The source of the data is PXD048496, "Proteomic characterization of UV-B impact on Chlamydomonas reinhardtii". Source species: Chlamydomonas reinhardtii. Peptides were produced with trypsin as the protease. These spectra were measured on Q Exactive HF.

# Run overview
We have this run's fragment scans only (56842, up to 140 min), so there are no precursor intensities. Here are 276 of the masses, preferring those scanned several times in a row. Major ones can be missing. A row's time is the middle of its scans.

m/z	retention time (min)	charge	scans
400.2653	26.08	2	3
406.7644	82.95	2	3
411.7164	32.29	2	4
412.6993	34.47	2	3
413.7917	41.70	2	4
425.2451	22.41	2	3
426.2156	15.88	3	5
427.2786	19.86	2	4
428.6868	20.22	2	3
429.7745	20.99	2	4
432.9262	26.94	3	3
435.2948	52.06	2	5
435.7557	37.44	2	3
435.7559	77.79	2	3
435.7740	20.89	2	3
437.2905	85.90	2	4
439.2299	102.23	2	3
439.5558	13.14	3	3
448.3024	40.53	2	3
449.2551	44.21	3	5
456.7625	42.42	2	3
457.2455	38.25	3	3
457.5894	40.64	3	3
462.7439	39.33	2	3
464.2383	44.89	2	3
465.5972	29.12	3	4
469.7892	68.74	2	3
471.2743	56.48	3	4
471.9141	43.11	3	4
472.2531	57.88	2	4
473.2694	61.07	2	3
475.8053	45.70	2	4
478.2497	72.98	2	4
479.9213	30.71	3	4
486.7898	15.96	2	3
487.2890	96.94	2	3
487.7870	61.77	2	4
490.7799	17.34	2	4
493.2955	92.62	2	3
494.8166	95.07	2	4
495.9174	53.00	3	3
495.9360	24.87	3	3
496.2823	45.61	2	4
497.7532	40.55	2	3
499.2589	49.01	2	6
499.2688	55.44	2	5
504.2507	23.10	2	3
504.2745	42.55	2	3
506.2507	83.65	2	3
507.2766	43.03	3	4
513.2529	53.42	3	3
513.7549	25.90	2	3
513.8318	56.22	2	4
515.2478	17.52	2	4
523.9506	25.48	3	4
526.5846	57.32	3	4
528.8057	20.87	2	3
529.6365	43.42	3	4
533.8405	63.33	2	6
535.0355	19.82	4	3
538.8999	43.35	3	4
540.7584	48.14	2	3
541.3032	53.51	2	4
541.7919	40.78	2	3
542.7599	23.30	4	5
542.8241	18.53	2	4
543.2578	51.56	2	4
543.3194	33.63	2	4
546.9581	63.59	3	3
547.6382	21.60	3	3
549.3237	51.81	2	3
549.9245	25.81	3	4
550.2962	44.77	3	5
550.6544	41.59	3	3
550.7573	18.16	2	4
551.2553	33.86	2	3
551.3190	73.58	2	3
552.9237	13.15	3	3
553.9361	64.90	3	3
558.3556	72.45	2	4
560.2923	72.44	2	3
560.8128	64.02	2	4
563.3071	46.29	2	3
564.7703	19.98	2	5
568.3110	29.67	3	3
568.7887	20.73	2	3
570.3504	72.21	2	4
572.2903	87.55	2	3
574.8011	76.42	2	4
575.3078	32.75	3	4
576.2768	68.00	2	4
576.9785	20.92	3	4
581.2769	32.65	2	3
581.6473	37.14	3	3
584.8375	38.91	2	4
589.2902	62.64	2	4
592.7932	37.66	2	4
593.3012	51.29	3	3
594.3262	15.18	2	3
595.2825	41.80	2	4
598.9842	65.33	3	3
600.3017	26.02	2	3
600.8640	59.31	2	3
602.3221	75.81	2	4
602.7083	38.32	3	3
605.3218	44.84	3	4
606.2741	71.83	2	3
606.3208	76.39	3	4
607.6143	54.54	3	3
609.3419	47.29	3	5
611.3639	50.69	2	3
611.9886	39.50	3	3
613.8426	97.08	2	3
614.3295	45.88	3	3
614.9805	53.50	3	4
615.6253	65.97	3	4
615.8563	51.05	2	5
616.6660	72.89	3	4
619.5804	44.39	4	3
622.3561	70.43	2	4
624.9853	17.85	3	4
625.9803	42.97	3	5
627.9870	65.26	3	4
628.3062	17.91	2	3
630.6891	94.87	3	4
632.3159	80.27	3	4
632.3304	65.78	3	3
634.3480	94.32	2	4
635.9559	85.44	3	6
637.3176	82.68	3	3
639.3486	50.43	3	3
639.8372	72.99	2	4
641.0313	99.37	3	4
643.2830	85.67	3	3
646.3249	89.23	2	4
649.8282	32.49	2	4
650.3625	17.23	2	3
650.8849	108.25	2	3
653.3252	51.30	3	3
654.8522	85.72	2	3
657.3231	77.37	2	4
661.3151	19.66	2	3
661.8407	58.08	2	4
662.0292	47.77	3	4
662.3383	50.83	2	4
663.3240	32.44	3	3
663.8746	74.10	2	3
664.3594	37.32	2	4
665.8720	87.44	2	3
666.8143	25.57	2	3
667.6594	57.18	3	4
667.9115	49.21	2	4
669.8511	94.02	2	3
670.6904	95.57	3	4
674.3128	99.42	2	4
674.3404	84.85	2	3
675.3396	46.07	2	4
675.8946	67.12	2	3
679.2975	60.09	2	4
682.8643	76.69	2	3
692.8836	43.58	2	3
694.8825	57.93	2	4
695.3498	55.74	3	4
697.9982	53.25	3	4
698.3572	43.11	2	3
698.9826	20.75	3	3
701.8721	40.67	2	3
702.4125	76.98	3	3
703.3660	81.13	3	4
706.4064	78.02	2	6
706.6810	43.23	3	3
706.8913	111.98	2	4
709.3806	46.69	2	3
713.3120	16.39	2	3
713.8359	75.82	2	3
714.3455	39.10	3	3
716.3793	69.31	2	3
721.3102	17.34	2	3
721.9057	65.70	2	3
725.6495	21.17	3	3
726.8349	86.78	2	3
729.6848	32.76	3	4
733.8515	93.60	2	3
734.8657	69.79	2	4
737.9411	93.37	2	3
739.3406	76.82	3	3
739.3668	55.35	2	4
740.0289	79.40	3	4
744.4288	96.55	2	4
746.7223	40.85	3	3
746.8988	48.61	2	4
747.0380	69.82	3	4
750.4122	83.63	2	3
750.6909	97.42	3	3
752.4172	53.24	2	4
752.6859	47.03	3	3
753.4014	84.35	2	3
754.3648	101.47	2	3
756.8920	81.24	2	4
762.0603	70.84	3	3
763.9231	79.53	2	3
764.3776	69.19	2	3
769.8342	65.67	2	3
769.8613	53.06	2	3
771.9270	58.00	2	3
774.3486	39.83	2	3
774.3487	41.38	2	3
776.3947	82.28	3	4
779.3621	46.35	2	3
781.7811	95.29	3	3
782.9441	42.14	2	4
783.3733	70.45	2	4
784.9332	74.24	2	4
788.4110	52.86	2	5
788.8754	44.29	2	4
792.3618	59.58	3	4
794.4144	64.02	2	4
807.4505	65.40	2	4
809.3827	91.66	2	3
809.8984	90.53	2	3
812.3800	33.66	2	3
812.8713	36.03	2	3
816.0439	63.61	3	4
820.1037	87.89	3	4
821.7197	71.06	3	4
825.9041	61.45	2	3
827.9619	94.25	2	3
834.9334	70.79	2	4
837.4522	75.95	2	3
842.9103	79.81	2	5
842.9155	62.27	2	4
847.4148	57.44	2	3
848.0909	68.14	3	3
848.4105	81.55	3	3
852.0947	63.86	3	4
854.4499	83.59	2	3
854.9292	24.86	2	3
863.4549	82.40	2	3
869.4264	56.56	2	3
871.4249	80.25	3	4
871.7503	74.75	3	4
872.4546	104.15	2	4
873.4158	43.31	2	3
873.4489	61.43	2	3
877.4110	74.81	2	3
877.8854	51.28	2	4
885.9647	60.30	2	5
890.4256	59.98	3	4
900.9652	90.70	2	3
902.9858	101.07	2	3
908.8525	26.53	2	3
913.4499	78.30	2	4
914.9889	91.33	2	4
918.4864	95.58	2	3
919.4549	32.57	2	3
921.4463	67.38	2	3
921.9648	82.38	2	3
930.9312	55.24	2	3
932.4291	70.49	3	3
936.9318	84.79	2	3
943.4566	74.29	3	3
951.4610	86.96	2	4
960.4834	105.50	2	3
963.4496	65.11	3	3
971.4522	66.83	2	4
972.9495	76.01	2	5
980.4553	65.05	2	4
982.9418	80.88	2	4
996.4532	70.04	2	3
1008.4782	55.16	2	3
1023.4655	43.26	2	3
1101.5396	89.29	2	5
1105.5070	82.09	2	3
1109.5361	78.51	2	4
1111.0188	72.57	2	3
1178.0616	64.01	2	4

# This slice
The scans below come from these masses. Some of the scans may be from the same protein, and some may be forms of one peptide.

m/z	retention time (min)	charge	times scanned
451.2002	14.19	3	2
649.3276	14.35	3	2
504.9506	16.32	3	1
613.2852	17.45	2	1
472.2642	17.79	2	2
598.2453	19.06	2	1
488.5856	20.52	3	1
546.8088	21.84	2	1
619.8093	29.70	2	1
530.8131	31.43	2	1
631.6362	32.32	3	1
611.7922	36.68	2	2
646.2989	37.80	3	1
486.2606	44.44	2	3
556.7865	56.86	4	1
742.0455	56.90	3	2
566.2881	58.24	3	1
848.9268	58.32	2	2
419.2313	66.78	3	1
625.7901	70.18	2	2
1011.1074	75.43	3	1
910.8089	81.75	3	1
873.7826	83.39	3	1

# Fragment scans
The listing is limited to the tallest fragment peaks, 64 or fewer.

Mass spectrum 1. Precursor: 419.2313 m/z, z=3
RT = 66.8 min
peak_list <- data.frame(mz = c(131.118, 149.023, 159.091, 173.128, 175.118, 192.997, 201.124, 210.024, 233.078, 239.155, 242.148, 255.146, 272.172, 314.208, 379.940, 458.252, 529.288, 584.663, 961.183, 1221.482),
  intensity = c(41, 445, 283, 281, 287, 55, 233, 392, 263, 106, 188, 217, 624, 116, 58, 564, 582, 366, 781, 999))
Likeliest peptide: SLLQLGDAWPR
Reliability: confident, 99%
Peak assignments:
272.172,y2
529.288,y4
458.252,y3
175.118,y1
159.091,imm(W)
173.128,a2
201.124,b2
255.146,y2-NH3
242.148,internal LQ
314.208,b3

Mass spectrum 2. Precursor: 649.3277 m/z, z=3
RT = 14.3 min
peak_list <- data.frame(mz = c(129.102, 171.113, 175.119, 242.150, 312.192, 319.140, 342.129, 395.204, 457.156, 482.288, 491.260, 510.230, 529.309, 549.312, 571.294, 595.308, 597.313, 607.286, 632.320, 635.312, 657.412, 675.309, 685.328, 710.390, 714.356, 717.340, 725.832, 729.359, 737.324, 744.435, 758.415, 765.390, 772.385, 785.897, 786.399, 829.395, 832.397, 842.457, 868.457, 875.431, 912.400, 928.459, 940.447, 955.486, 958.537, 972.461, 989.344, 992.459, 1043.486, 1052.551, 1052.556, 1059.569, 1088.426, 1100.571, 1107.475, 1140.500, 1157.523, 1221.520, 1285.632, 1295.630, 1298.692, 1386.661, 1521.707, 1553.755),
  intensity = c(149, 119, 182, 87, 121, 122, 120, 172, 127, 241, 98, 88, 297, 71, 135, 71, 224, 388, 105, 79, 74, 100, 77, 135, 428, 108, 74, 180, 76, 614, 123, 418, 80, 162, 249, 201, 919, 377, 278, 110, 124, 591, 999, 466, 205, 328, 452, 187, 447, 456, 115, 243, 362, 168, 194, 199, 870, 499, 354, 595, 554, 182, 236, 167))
Likeliest peptide: TPLLATKNDYDTM(+15.99)YKR
Reliability: probable, 90%
Peak assignments:
1157.523,y9-CH4SO
1221.520,y9
1043.486,y8-CH4SO
714.356,y5
765.390,y6-CH4SO
1521.707,y12
829.395,y6
1107.475,y8
992.459,y7
175.119,y1
1386.661,y11-CH4SO
1100.571,b10-NH3
312.192,b3
171.113,a2
675.309,y10 2+
725.832,y11 2+
549.312,y4-CH4SO

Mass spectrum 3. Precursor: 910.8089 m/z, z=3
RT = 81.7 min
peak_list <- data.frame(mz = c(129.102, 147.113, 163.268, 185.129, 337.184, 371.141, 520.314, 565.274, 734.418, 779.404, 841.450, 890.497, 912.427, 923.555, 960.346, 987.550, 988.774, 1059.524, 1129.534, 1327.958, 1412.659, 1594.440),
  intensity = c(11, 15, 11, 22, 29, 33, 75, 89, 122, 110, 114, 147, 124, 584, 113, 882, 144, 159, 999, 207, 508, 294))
Likeliest peptide: IASGEEKELGDISTLAEPGVVDM(+15.99)LIK
Reliability: probable, 90%
Peak assignments:
1129.534,b11
987.550,y9
923.555,y9-CH4SO
890.497,y8
734.418,y6
565.274,b11 2+
520.314,y4
185.129,b2
147.113,y1
129.102,y1-H2O

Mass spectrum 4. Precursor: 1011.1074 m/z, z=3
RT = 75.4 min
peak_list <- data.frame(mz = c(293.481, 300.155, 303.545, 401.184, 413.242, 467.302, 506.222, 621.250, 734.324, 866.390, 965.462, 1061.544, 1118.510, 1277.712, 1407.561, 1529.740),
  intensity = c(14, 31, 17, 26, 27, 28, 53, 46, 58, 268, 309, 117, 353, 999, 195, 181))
Likeliest peptide: DVWWHAAVPM(+15.99)QSAEC(+57.02)EPTWLDSEDR
Reliability: probable, 90%
Peak assignments:
1118.510,y9
965.462,b8
866.390,b7
1407.561,y11
734.324,y6
506.222,y4
621.250,y5
401.184,b3

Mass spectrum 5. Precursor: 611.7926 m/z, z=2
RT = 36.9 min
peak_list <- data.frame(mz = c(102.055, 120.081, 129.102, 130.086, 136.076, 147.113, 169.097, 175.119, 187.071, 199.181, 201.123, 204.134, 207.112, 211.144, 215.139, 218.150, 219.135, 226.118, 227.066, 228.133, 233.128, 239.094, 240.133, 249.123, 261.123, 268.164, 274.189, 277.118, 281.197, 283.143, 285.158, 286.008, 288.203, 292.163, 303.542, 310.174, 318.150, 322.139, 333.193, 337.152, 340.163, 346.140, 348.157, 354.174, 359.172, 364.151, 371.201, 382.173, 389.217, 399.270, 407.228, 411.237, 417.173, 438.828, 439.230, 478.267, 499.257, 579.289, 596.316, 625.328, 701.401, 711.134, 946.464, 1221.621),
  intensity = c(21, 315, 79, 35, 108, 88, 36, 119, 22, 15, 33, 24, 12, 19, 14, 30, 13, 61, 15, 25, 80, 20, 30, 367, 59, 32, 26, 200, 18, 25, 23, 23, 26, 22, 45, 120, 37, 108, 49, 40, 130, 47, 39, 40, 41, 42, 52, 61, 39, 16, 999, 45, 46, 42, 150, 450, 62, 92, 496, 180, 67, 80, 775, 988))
Likeliest peptide: FESAYFAPYK
Reliability: confident, 99%
Peak assignments:
407.228,y3
946.464,y8
478.267,y4
249.123,a2
120.081,imm(F)
277.118,b2
625.328,y5
310.174,y2
136.076,imm(Y)
322.139,internal SAY
147.113,y1
233.128,internal PY-CO
129.102,y1-H2O
382.173,internal AYF
261.123,internal PY
346.140,b3-H2O
417.173,b4-H2O
364.151,b3
389.217,y3-H2O
169.097,internal AP
130.086,y1-NH3
292.163,y2-H2O
102.055,imm(E)

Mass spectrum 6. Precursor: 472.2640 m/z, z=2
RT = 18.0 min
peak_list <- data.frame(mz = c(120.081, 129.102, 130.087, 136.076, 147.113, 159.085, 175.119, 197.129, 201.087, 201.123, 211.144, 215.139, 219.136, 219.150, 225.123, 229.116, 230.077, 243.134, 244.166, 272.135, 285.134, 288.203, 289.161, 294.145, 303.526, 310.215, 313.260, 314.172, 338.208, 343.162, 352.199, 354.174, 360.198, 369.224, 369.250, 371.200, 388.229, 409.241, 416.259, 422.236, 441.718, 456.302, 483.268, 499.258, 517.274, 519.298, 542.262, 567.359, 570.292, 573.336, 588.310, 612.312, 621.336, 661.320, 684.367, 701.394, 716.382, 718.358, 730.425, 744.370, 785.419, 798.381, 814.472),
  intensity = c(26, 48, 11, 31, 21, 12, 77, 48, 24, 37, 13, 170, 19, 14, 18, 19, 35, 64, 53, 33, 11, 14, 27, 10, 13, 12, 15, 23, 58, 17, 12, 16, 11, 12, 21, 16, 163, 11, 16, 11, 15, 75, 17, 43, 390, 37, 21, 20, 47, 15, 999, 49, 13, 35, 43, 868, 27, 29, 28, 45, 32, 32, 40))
Likeliest peptide: ELLAEVNR
Reliability: confident, 99%
Peak assignments:
588.310,y5
701.394,y6
517.274,y4
215.139,a2
388.229,y3
175.119,y1
243.134,b2
338.208,b3-H2O
570.292,y5-H2O
499.258,y4-H2O
684.367,y6-NH3
814.472,y7
201.123,internal EV-CO
272.135,y2-NH3
289.161,y2
201.087,internal AE
314.172,internal LAE
229.116,internal EV
225.123,b2-H2O
343.162,internal EVN
371.200,y3-NH3
409.241,b4-H2O

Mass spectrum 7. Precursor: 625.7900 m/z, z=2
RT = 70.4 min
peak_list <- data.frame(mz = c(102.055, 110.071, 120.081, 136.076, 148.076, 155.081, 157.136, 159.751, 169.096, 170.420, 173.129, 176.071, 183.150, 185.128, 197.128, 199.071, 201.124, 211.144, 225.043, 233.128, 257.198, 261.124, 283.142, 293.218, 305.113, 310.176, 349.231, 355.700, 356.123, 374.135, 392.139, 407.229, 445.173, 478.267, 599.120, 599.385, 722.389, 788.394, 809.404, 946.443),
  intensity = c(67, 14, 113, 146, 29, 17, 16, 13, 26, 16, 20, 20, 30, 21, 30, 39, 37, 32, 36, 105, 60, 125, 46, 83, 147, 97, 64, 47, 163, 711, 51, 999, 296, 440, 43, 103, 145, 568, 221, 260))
Compared with scan 5, this peptide measures about 27.99 Da heavier. Recurring here: that scan's y2, y3 and y4. Moved by the same mass: scan 5's b2 to 305.113, b3 to 392.139.
Likeliest peptide: (+27.99)-FESAYFAPYK
Reliability: probable, 90%
Peak assignments:
407.229,y3
374.135,b3-H2O
788.394,y6
478.267,y4
445.173,b4-H2O
305.113,b2
136.076,imm(Y)
261.124,internal PY
120.081,imm(F)
233.128,internal PY-CO
310.176,y2
102.055,imm(E)
392.139,b3
148.076,a1
169.096,internal AP
176.071,b1

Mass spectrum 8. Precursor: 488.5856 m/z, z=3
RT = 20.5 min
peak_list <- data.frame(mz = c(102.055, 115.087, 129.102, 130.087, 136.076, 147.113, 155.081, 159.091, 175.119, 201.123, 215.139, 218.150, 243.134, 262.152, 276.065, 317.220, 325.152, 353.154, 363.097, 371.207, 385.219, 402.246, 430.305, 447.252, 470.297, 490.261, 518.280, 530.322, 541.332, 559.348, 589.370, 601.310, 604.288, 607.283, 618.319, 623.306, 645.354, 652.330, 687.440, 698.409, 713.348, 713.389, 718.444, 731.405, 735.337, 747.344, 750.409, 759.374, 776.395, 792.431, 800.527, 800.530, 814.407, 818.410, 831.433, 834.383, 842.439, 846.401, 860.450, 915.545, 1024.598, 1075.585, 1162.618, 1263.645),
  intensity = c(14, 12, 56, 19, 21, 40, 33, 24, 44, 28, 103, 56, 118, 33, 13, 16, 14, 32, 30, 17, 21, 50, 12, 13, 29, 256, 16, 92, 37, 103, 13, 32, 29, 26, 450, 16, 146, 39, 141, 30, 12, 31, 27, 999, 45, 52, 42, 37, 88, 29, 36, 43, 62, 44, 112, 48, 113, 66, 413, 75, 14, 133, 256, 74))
Likeliest peptide: EATSC(+57.02)DLKELVAK
Reliability: confident, 99%
Peak assignments:
1162.618,y10
687.440,y6
1075.585,y9
559.348,y5
915.545,y8
1263.645,y11
129.102,y1-H2O
218.150,y2
147.113,y1
541.332,y5-H2O
800.527,y7
363.097,internal SC(+57.02)D
470.297,internal KELV
201.123,y2-NH3
130.087,y1-NH3
317.220,y3
102.055,a1
430.305,y4

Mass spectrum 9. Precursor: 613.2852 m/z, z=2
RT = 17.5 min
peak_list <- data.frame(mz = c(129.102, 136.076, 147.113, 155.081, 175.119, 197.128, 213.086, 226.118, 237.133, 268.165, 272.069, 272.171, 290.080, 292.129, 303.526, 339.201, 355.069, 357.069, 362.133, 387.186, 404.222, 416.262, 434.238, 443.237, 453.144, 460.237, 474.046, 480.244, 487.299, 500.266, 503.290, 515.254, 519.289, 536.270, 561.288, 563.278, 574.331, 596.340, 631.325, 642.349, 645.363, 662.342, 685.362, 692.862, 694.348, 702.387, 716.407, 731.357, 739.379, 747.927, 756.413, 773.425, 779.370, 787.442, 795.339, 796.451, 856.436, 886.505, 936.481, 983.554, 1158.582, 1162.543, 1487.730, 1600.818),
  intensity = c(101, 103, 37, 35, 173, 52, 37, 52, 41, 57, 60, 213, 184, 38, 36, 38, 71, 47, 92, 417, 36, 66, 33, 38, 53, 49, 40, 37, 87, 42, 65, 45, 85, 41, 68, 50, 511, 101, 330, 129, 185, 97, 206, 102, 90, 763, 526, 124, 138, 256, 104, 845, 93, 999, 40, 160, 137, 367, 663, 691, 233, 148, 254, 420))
Likeliest peptide: (+27.99)-TC(+57.02)YAQSAQIR
Reliability: probable, 85%
Peak assignments:
773.425,y7
702.387,y6
936.481,y8
574.331,y5
685.362,y6-NH3
290.080,b2
175.119,y1
136.076,imm(Y)
487.299,y4
416.262,y3
272.069,b2-H2O
453.144,b3
460.237,y8-NH3 2+

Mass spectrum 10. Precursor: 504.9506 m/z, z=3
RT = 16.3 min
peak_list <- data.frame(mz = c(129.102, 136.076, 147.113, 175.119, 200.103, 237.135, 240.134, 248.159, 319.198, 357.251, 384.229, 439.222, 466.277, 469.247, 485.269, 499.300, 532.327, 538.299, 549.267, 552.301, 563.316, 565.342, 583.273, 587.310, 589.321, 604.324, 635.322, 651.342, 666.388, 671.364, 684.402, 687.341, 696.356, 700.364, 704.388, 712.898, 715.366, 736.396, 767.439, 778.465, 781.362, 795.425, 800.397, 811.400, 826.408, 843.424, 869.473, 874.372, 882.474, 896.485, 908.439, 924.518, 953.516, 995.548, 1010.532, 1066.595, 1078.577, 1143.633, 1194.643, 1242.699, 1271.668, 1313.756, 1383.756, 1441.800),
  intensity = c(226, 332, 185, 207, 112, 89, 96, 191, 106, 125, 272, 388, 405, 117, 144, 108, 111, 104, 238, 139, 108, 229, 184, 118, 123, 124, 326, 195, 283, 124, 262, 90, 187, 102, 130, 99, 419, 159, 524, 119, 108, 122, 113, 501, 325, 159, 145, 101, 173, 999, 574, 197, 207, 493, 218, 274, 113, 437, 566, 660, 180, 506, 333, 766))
Likeliest peptide: AGAAVEDRTPLLATK
Reliability: confident, 98%
Peak assignments:
1441.800,y14
1242.699,y11
1194.643,b12
1313.756,y12
1143.633,y10
129.102,y1-H2O
248.159,y2
147.113,y1
589.321,b12-NH3 2+
200.103,b3
563.316,y10-H2O 2+
319.198,y3
712.898,y14-NH3 2+

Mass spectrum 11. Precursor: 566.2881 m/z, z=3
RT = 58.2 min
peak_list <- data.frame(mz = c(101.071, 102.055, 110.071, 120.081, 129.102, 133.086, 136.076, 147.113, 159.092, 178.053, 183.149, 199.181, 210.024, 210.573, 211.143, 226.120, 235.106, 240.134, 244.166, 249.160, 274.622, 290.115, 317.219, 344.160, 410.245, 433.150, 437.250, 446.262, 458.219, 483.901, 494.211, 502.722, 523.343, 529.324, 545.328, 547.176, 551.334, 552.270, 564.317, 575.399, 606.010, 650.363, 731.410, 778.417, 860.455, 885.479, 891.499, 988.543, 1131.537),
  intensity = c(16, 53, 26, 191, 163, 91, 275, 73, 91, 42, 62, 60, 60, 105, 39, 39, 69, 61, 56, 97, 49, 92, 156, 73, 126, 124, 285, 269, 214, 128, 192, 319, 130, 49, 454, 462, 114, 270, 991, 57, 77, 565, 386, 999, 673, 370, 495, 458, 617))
Likeliest peptide: SC(+57.02)QGIYPLQNTFIR
Reliability: probable, 90%
Peak assignments:
778.417,y6
650.363,y5
891.499,y7
988.543,y8
437.250,y7-H2O 2+
136.076,imm(Y)
446.262,y7 2+
120.081,imm(F)
433.150,b4
101.071,imm(Q)

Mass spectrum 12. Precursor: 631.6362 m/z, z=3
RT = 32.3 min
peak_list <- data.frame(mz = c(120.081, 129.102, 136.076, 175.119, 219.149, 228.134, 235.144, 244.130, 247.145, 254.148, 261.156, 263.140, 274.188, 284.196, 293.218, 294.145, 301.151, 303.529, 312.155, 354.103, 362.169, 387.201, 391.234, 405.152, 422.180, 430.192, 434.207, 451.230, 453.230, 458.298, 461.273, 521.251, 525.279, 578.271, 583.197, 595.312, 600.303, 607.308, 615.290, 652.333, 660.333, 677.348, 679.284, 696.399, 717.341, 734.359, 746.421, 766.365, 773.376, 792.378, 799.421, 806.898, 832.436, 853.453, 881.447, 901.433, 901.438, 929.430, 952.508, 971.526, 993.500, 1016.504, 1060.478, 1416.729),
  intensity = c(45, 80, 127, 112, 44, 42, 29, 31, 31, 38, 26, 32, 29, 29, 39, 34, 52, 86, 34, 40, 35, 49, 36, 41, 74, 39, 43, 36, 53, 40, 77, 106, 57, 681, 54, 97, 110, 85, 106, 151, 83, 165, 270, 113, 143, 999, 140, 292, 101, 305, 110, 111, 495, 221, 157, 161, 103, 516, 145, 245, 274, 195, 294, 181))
Likeliest peptide: GVVHC(+57.02)VGGYMVGVGVSC(+57.02)R
Reliability: confident, 99%
Peak assignments:
734.359,y7
578.271,y5
929.430,b9
1060.478,b10
766.365,b8
677.348,y6
901.433,a9
717.341,y7-NH3
136.076,imm(Y)
175.119,y1
521.251,y4
129.102,a2
422.180,y3
405.152,y3-NH3
244.130,internal GVS

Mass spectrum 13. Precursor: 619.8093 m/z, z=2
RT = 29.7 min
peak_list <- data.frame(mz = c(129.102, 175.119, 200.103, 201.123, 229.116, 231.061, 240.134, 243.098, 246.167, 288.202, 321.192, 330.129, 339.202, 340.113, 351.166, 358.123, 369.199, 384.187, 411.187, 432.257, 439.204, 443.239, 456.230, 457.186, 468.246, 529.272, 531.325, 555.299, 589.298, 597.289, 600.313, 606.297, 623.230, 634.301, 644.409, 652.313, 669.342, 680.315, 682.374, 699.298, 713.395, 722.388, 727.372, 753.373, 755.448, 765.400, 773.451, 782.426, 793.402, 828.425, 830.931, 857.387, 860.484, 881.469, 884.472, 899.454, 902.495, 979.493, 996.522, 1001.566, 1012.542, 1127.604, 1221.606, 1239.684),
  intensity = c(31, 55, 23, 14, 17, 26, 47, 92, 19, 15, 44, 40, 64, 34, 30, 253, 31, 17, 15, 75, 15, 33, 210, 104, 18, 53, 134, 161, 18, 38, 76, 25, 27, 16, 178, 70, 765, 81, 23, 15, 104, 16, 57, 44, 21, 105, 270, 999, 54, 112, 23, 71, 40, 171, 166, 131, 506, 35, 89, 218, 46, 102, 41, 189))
Likeliest peptide: (+27.99)-VDDVINVSGHR
Reliability: likely, 80%
Runners-up: (+27.99)-VDDVLNVSGHR (unlikely, 10%)
Peak assignments (best match):
782.426,y7
669.342,y6
358.123,b3
456.230,y4
555.299,y5
765.400,y7-NH3
243.098,b2
996.522,y9
652.313,y6-NH3
175.119,y1
330.129,a3
979.493,y9-NH3
340.113,b3-H2O
369.199,y3
231.061,internal DD
439.204,y4-NH3

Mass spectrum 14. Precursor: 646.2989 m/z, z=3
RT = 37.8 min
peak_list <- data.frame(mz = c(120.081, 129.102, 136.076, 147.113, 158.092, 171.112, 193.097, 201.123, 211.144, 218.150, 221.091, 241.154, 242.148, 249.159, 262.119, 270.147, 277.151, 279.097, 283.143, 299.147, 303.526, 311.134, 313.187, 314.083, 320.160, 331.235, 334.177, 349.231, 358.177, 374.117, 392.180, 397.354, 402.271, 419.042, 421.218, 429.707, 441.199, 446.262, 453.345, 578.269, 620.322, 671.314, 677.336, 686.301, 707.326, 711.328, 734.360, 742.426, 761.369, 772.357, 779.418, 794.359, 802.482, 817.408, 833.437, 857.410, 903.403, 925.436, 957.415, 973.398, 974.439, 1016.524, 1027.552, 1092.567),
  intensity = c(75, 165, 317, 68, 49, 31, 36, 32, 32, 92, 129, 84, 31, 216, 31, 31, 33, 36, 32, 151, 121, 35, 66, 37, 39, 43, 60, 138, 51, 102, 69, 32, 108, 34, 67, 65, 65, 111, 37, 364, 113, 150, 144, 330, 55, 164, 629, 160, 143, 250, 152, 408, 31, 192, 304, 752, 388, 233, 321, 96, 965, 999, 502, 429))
Likeliest peptide: (+27.99)-GVVHC(+57.02)VGGYM(+15.99)VGVGVSC(+57.02)R
Reliability: unlikely, 35%
Peak assignments:
734.360,y7
794.359,b8
578.269,y5
957.415,b9
136.076,imm(Y)
677.336,y6
421.218,b4
313.187,internal VGVG
158.092,y1-NH3

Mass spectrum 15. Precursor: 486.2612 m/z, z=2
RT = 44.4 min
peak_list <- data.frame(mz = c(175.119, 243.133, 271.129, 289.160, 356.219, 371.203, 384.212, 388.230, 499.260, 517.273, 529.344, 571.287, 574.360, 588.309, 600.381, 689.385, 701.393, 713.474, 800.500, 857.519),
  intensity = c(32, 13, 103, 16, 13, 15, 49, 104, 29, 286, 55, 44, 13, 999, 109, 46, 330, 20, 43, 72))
Relative to scan 6, this peptide measures about 27.99 Da heavier. Shared peaks include that scan's y1, y2, y3, y4, y5 and y6. Moved by the same mass: that scan's b2 to 271.129.
Likeliest peptide: (+27.99)-ELLAEVNR
Reliability: probable, 85%
Peak assignments:
588.309,y5
701.393,y6
517.273,y4
388.230,y3
271.129,b2
384.212,b3
571.287,y5-NH3
175.119,y1
499.260,y4-H2O
289.160,y2
371.203,y3-NH3
356.219,a3
243.133,a2

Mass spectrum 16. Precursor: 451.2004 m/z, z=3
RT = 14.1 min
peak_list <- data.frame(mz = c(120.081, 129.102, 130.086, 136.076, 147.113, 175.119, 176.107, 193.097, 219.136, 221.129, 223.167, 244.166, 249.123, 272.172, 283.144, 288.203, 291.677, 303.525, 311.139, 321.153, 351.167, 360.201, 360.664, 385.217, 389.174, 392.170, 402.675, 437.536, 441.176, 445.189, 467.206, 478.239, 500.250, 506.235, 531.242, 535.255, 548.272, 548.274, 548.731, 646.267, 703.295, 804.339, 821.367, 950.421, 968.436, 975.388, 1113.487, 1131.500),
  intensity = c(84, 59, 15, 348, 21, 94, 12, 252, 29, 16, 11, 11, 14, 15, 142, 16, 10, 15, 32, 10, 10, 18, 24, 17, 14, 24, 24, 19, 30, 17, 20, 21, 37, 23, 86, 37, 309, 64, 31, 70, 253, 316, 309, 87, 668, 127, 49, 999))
Likeliest peptide: GYYFTGDGC(+57.02)RR
Reliability: confident, 99%
Peak assignments:
1131.500,y9
968.436,y8
136.076,imm(Y)
804.339,y7-NH3
548.272,y4
821.367,y7
703.295,y6-NH3
193.097,a2
283.144,internal YF-CO
175.119,y1
950.421,y8-H2O
531.242,y4-NH3
120.081,imm(F)
646.267,y5-NH3
1113.487,y9-H2O
311.139,internal YF
402.675,y7-NH3 2+
360.664,y6 2+
221.129,internal FT-CO
249.123,internal FT

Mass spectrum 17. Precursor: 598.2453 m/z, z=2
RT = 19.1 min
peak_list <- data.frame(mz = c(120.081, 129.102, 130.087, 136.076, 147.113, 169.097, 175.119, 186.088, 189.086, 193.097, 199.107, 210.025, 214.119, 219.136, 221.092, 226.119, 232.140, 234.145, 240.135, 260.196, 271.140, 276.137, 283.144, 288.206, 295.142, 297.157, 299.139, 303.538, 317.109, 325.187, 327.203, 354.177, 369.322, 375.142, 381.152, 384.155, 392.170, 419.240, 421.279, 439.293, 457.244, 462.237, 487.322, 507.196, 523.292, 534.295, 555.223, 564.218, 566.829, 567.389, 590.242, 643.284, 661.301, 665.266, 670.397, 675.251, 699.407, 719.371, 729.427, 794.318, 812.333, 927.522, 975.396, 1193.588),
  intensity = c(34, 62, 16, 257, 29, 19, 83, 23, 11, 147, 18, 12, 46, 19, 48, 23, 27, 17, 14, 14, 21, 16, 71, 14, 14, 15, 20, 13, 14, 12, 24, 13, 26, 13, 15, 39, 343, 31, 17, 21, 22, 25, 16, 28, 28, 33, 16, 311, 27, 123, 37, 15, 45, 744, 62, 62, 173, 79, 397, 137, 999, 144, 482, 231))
Against scan 16, this peptide measures about 156.10 Da lighter. Shared peaks include that scan's y1. Shifted by that mass: scan 16's y4 to 392.170 (y3 here), y7 to 665.266 (y6 here), y8 to 812.333 (y7 here), y9 to 975.396 (y8 here).
Likeliest peptide: GYYFTGDGC(+57.02)R
Reliability: confident, 99%
Peak assignments:
812.333,y7
665.266,y6
975.396,y8
392.170,y3
564.218,y5
136.076,imm(Y)
193.097,a2
794.318,y7-H2O
175.119,y1
221.092,b2
384.155,b3
120.081,imm(F)
507.196,y4
375.142,y3-NH3

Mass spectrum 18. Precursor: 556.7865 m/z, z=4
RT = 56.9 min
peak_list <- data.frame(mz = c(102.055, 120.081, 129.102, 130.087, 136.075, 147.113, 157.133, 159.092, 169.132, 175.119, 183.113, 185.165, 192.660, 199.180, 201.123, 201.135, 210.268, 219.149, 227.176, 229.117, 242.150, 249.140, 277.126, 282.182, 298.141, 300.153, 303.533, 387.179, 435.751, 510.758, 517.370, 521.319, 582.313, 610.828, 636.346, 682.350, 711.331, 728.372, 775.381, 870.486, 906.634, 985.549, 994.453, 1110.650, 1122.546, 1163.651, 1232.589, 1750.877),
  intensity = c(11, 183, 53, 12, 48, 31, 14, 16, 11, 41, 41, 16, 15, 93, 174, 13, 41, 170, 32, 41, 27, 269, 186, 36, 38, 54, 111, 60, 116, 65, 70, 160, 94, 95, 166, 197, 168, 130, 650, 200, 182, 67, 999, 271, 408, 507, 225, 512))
Likeliest peptide: VFEVSLADLQKNEDDAFRK
Reliability: probable, 90%
Peak assignments:
994.453,y8
775.381,y13 2+
1122.546,y9
1232.589,y10-H2O
682.350,y11 2+
120.081,imm(F)
201.123,internal SL
219.149,a2
636.346,y5
521.319,y4
728.372,b13-H2O 2+
300.153,internal LAD
129.102,y1-H2O
183.113,internal SL-H2O
229.117,internal EV
147.113,y1
242.150,internal LQ
130.087,y1-NH3
102.055,imm(E)

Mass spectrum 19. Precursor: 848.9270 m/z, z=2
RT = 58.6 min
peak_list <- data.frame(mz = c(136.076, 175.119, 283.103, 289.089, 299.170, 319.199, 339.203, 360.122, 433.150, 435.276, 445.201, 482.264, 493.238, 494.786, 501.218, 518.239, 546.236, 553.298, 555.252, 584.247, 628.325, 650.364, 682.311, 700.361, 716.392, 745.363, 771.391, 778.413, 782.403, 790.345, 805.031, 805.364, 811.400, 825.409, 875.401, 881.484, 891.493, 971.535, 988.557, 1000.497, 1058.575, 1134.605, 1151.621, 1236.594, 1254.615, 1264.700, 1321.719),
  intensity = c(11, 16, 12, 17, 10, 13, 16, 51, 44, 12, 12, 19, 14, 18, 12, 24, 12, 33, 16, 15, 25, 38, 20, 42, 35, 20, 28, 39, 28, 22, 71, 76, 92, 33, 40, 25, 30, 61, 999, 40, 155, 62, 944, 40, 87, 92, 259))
Same neutral mass as scan 11, at another charge and at about the same time. Recurring here: scan 11's b4, y5, y6, y7 and y8.
Likeliest peptide: SC(+57.02)QGIYPLQNTFIR
Reliability: confident, 99%
Peak assignments:
988.557,y8
1151.621,y9
1321.719,y11
1264.700,y10
1134.605,y9-NH3
971.535,y8-NH3
433.150,b4
778.413,y6
650.364,y5
716.392,y12-H2O 2+
891.493,y7
518.239,a5
494.786,y8 2+
175.119,y1
339.203,internal PLQ
546.236,b5
435.276,y3
136.076,imm(Y)
299.170,internal QGI

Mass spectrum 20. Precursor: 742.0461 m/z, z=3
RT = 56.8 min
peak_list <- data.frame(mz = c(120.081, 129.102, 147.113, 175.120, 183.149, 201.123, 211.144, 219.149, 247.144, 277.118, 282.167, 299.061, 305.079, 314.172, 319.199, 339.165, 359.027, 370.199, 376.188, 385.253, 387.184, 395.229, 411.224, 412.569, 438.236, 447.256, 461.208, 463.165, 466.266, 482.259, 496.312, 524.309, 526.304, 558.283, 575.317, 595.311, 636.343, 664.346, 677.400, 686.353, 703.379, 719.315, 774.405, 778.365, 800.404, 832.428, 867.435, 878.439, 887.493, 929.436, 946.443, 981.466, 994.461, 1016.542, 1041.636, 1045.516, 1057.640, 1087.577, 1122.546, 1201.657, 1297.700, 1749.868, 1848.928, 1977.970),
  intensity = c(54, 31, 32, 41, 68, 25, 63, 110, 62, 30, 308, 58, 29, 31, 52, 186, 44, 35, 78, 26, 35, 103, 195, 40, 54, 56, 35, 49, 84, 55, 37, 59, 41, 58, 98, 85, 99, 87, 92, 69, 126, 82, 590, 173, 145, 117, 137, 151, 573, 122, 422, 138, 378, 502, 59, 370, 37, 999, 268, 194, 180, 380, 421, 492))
The same neutral mass as scan 18, at another charge and at about the same time. Shared peaks include that scan's y1, y5, y8 and y9.
Likeliest peptide: VFEVSLADLQKNEDDAFRK
Reliability: probable, 90%
Peak assignments:
1977.970,y17
1848.928,y16
1749.868,y15
994.461,y8
1122.546,y9
219.149,a2
636.343,y5
664.346,b12-NH3 2+
376.188,b3
247.144,b2
120.081,imm(F)
387.184,internal SLAD
147.113,y1
129.102,y1-H2O

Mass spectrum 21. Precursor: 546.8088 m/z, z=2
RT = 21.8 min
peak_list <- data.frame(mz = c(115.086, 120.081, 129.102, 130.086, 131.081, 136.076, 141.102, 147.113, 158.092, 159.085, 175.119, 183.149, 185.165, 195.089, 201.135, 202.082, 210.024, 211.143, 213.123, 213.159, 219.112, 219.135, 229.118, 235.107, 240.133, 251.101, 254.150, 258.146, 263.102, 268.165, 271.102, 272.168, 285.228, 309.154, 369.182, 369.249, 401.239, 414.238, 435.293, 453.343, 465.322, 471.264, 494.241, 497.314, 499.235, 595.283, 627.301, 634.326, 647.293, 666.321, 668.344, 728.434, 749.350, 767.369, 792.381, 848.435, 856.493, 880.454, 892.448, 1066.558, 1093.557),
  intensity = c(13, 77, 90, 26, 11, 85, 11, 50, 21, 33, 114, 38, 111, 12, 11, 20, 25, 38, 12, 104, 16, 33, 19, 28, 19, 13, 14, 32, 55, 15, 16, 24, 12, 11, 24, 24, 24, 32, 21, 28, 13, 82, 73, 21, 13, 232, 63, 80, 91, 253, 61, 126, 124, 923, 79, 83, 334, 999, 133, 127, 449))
Likeliest peptide: VLLTATGVM(+31.99)R
Reliability: probable, 90%
Peak assignments:
880.454,y8
767.369,y7
666.321,y6
595.283,y5
175.119,y1
185.165,a2
213.159,b2
494.241,y4
258.146,internal TGV
158.092,y1-NH3
240.133,internal TGV-H2O

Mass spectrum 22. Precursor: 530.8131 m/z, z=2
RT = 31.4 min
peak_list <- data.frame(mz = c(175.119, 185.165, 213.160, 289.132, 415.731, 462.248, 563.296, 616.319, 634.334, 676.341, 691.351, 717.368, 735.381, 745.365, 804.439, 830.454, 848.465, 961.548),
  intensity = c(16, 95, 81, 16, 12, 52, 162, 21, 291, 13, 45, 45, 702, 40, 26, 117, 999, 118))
Against scan 21, this peptide measures about 31.99 Da lighter. Shared peaks include that scan's b2 and y1. Shifted by that mass: scan 21's y4 to 462.248, y5 to 563.296, y6 to 634.334, y7 to 735.381, y8 to 848.465.
Likeliest peptide: VLLTATGVMR
Reliability: confident, 99%
Peak assignments:
848.465,y8
735.381,y7
634.334,y6
563.296,y5
961.548,y9
830.454,y8-H2O
185.165,a2
213.160,b2
462.248,y4
717.368,y7-H2O
616.319,y6-H2O
289.132,y2-NH3
175.119,y1
415.731,y8-H2O 2+

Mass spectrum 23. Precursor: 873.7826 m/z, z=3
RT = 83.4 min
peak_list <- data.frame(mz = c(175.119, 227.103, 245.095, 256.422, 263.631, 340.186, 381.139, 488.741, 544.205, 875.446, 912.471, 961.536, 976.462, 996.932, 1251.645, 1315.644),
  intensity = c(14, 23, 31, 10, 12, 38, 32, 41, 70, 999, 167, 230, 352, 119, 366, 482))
Likeliest peptide: KGDAVTIYLPM(+15.99)VPELPAAM(+15.99)LAC(+57.02)AR
Reliability: possible, 60%
Peak assignments:
1315.644,y12
1251.645,y12-CH4SO
976.462,y9
961.536,b9
912.471,y9-CH4SO
488.741,y9 2+
340.186,internal PEL
175.119,y1

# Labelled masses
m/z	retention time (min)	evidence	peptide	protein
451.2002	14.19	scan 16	GYYFTGDGC(+57.02)RR	Acetyl-coenzyme A synthetase (A8JFR9)
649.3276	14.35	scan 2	TPLLATKNDYDTM(+15.99)YKR	Acetyl-coenzyme A synthetase (A8JFR9)
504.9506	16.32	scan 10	AGAAVEDRTPLLATK	Acetyl-coenzyme A synthetase (A8JFR9)
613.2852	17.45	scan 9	(+27.99)-TC(+57.02)YAQSAQIR	CHLREDRAFT_168484
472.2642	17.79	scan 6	ELLAEVNR	Acetyl-coenzyme A synthetase (A8JFR9)
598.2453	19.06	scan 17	GYYFTGDGC(+57.02)R	Acetyl-coenzyme A synthetase (A8JFR9)
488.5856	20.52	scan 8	EATSC(+57.02)DLKELVAK	CHLREDRAFT_168484
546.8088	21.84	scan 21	VLLTATGVM(+31.99)R	Acetyl-coenzyme A synthetase (A8JFR9)
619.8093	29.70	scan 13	(+27.99)-VDDVINVSGHR (I or L uncertain)	Acetyl-coenzyme A synthetase (A8JFR9)
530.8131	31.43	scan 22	VLLTATGVMR	Acetyl-coenzyme A synthetase (A8JFR9)
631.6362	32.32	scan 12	GVVHC(+57.02)VGGYMVGVGVSC(+57.02)R	Acetyl-coenzyme A synthetase (A8JFR9)
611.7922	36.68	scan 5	FESAYFAPYK	Acetyl-coenzyme A synthetase (A8JFR9)
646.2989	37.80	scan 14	(+27.99)-GVVHC(+57.02)VGGYM(+15.99)VGVGVSC(+57.02)R (only a guess)	Acetyl-coenzyme A synthetase (A8JFR9), if the peptide is right
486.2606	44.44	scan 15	(+27.99)-ELLAEVNR	Acetyl-coenzyme A synthetase (A8JFR9)
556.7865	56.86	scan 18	VFEVSLADLQKNEDDAFRK	CHLREDRAFT_168484
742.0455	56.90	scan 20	VFEVSLADLQKNEDDAFRK	CHLREDRAFT_168484
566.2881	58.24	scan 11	SC(+57.02)QGIYPLQNTFIR	CHLREDRAFT_168484
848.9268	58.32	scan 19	SC(+57.02)QGIYPLQNTFIR	CHLREDRAFT_168484
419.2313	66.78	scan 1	SLLQLGDAWPR	Acetyl-coenzyme A synthetase (A8JFR9)
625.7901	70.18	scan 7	(+27.99)-FESAYFAPYK	Acetyl-coenzyme A synthetase (A8JFR9)
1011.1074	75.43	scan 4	DVWWHAAVPM(+15.99)QSAEC(+57.02)EPTWLDSEDR	Acetyl-coenzyme A synthetase (A8JFR9)
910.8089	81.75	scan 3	IASGEEKELGDISTLAEPGVVDM(+15.99)LIK	Acetyl-coenzyme A synthetase (A8JFR9)
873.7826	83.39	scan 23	KGDAVTIYLPM(+15.99)VPELPAAM(+15.99)LAC(+57.02)AR (uncertain)	Acetyl-coenzyme A synthetase (A8JFR9), if the peptide is right

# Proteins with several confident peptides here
- Scans 1, 2, 3, 4, 5, 6, 7, 10, 12, 13, 15, 16, 17, 21 and 22: 12 peptides of Acetyl-coenzyme A synthetase (CHLRE_07g353450v5, A8JFR9). These scans cover residues 13-36, 123-130, 193-202, 251-275, 290-307, 380-390, 504-524, 536-546 and 638-663 of its 667 residues. Scans 14 and 23 may belong here too.
- Scans 8, 9, 11, 18, 19 and 20: 4 peptides of Small ribosomal subunit protein eS1 (CHLREDRAFT_168484, A8HS48). These scans cover residues 65-83, 153-162, 175-187 and 200-213 of its 259 residues.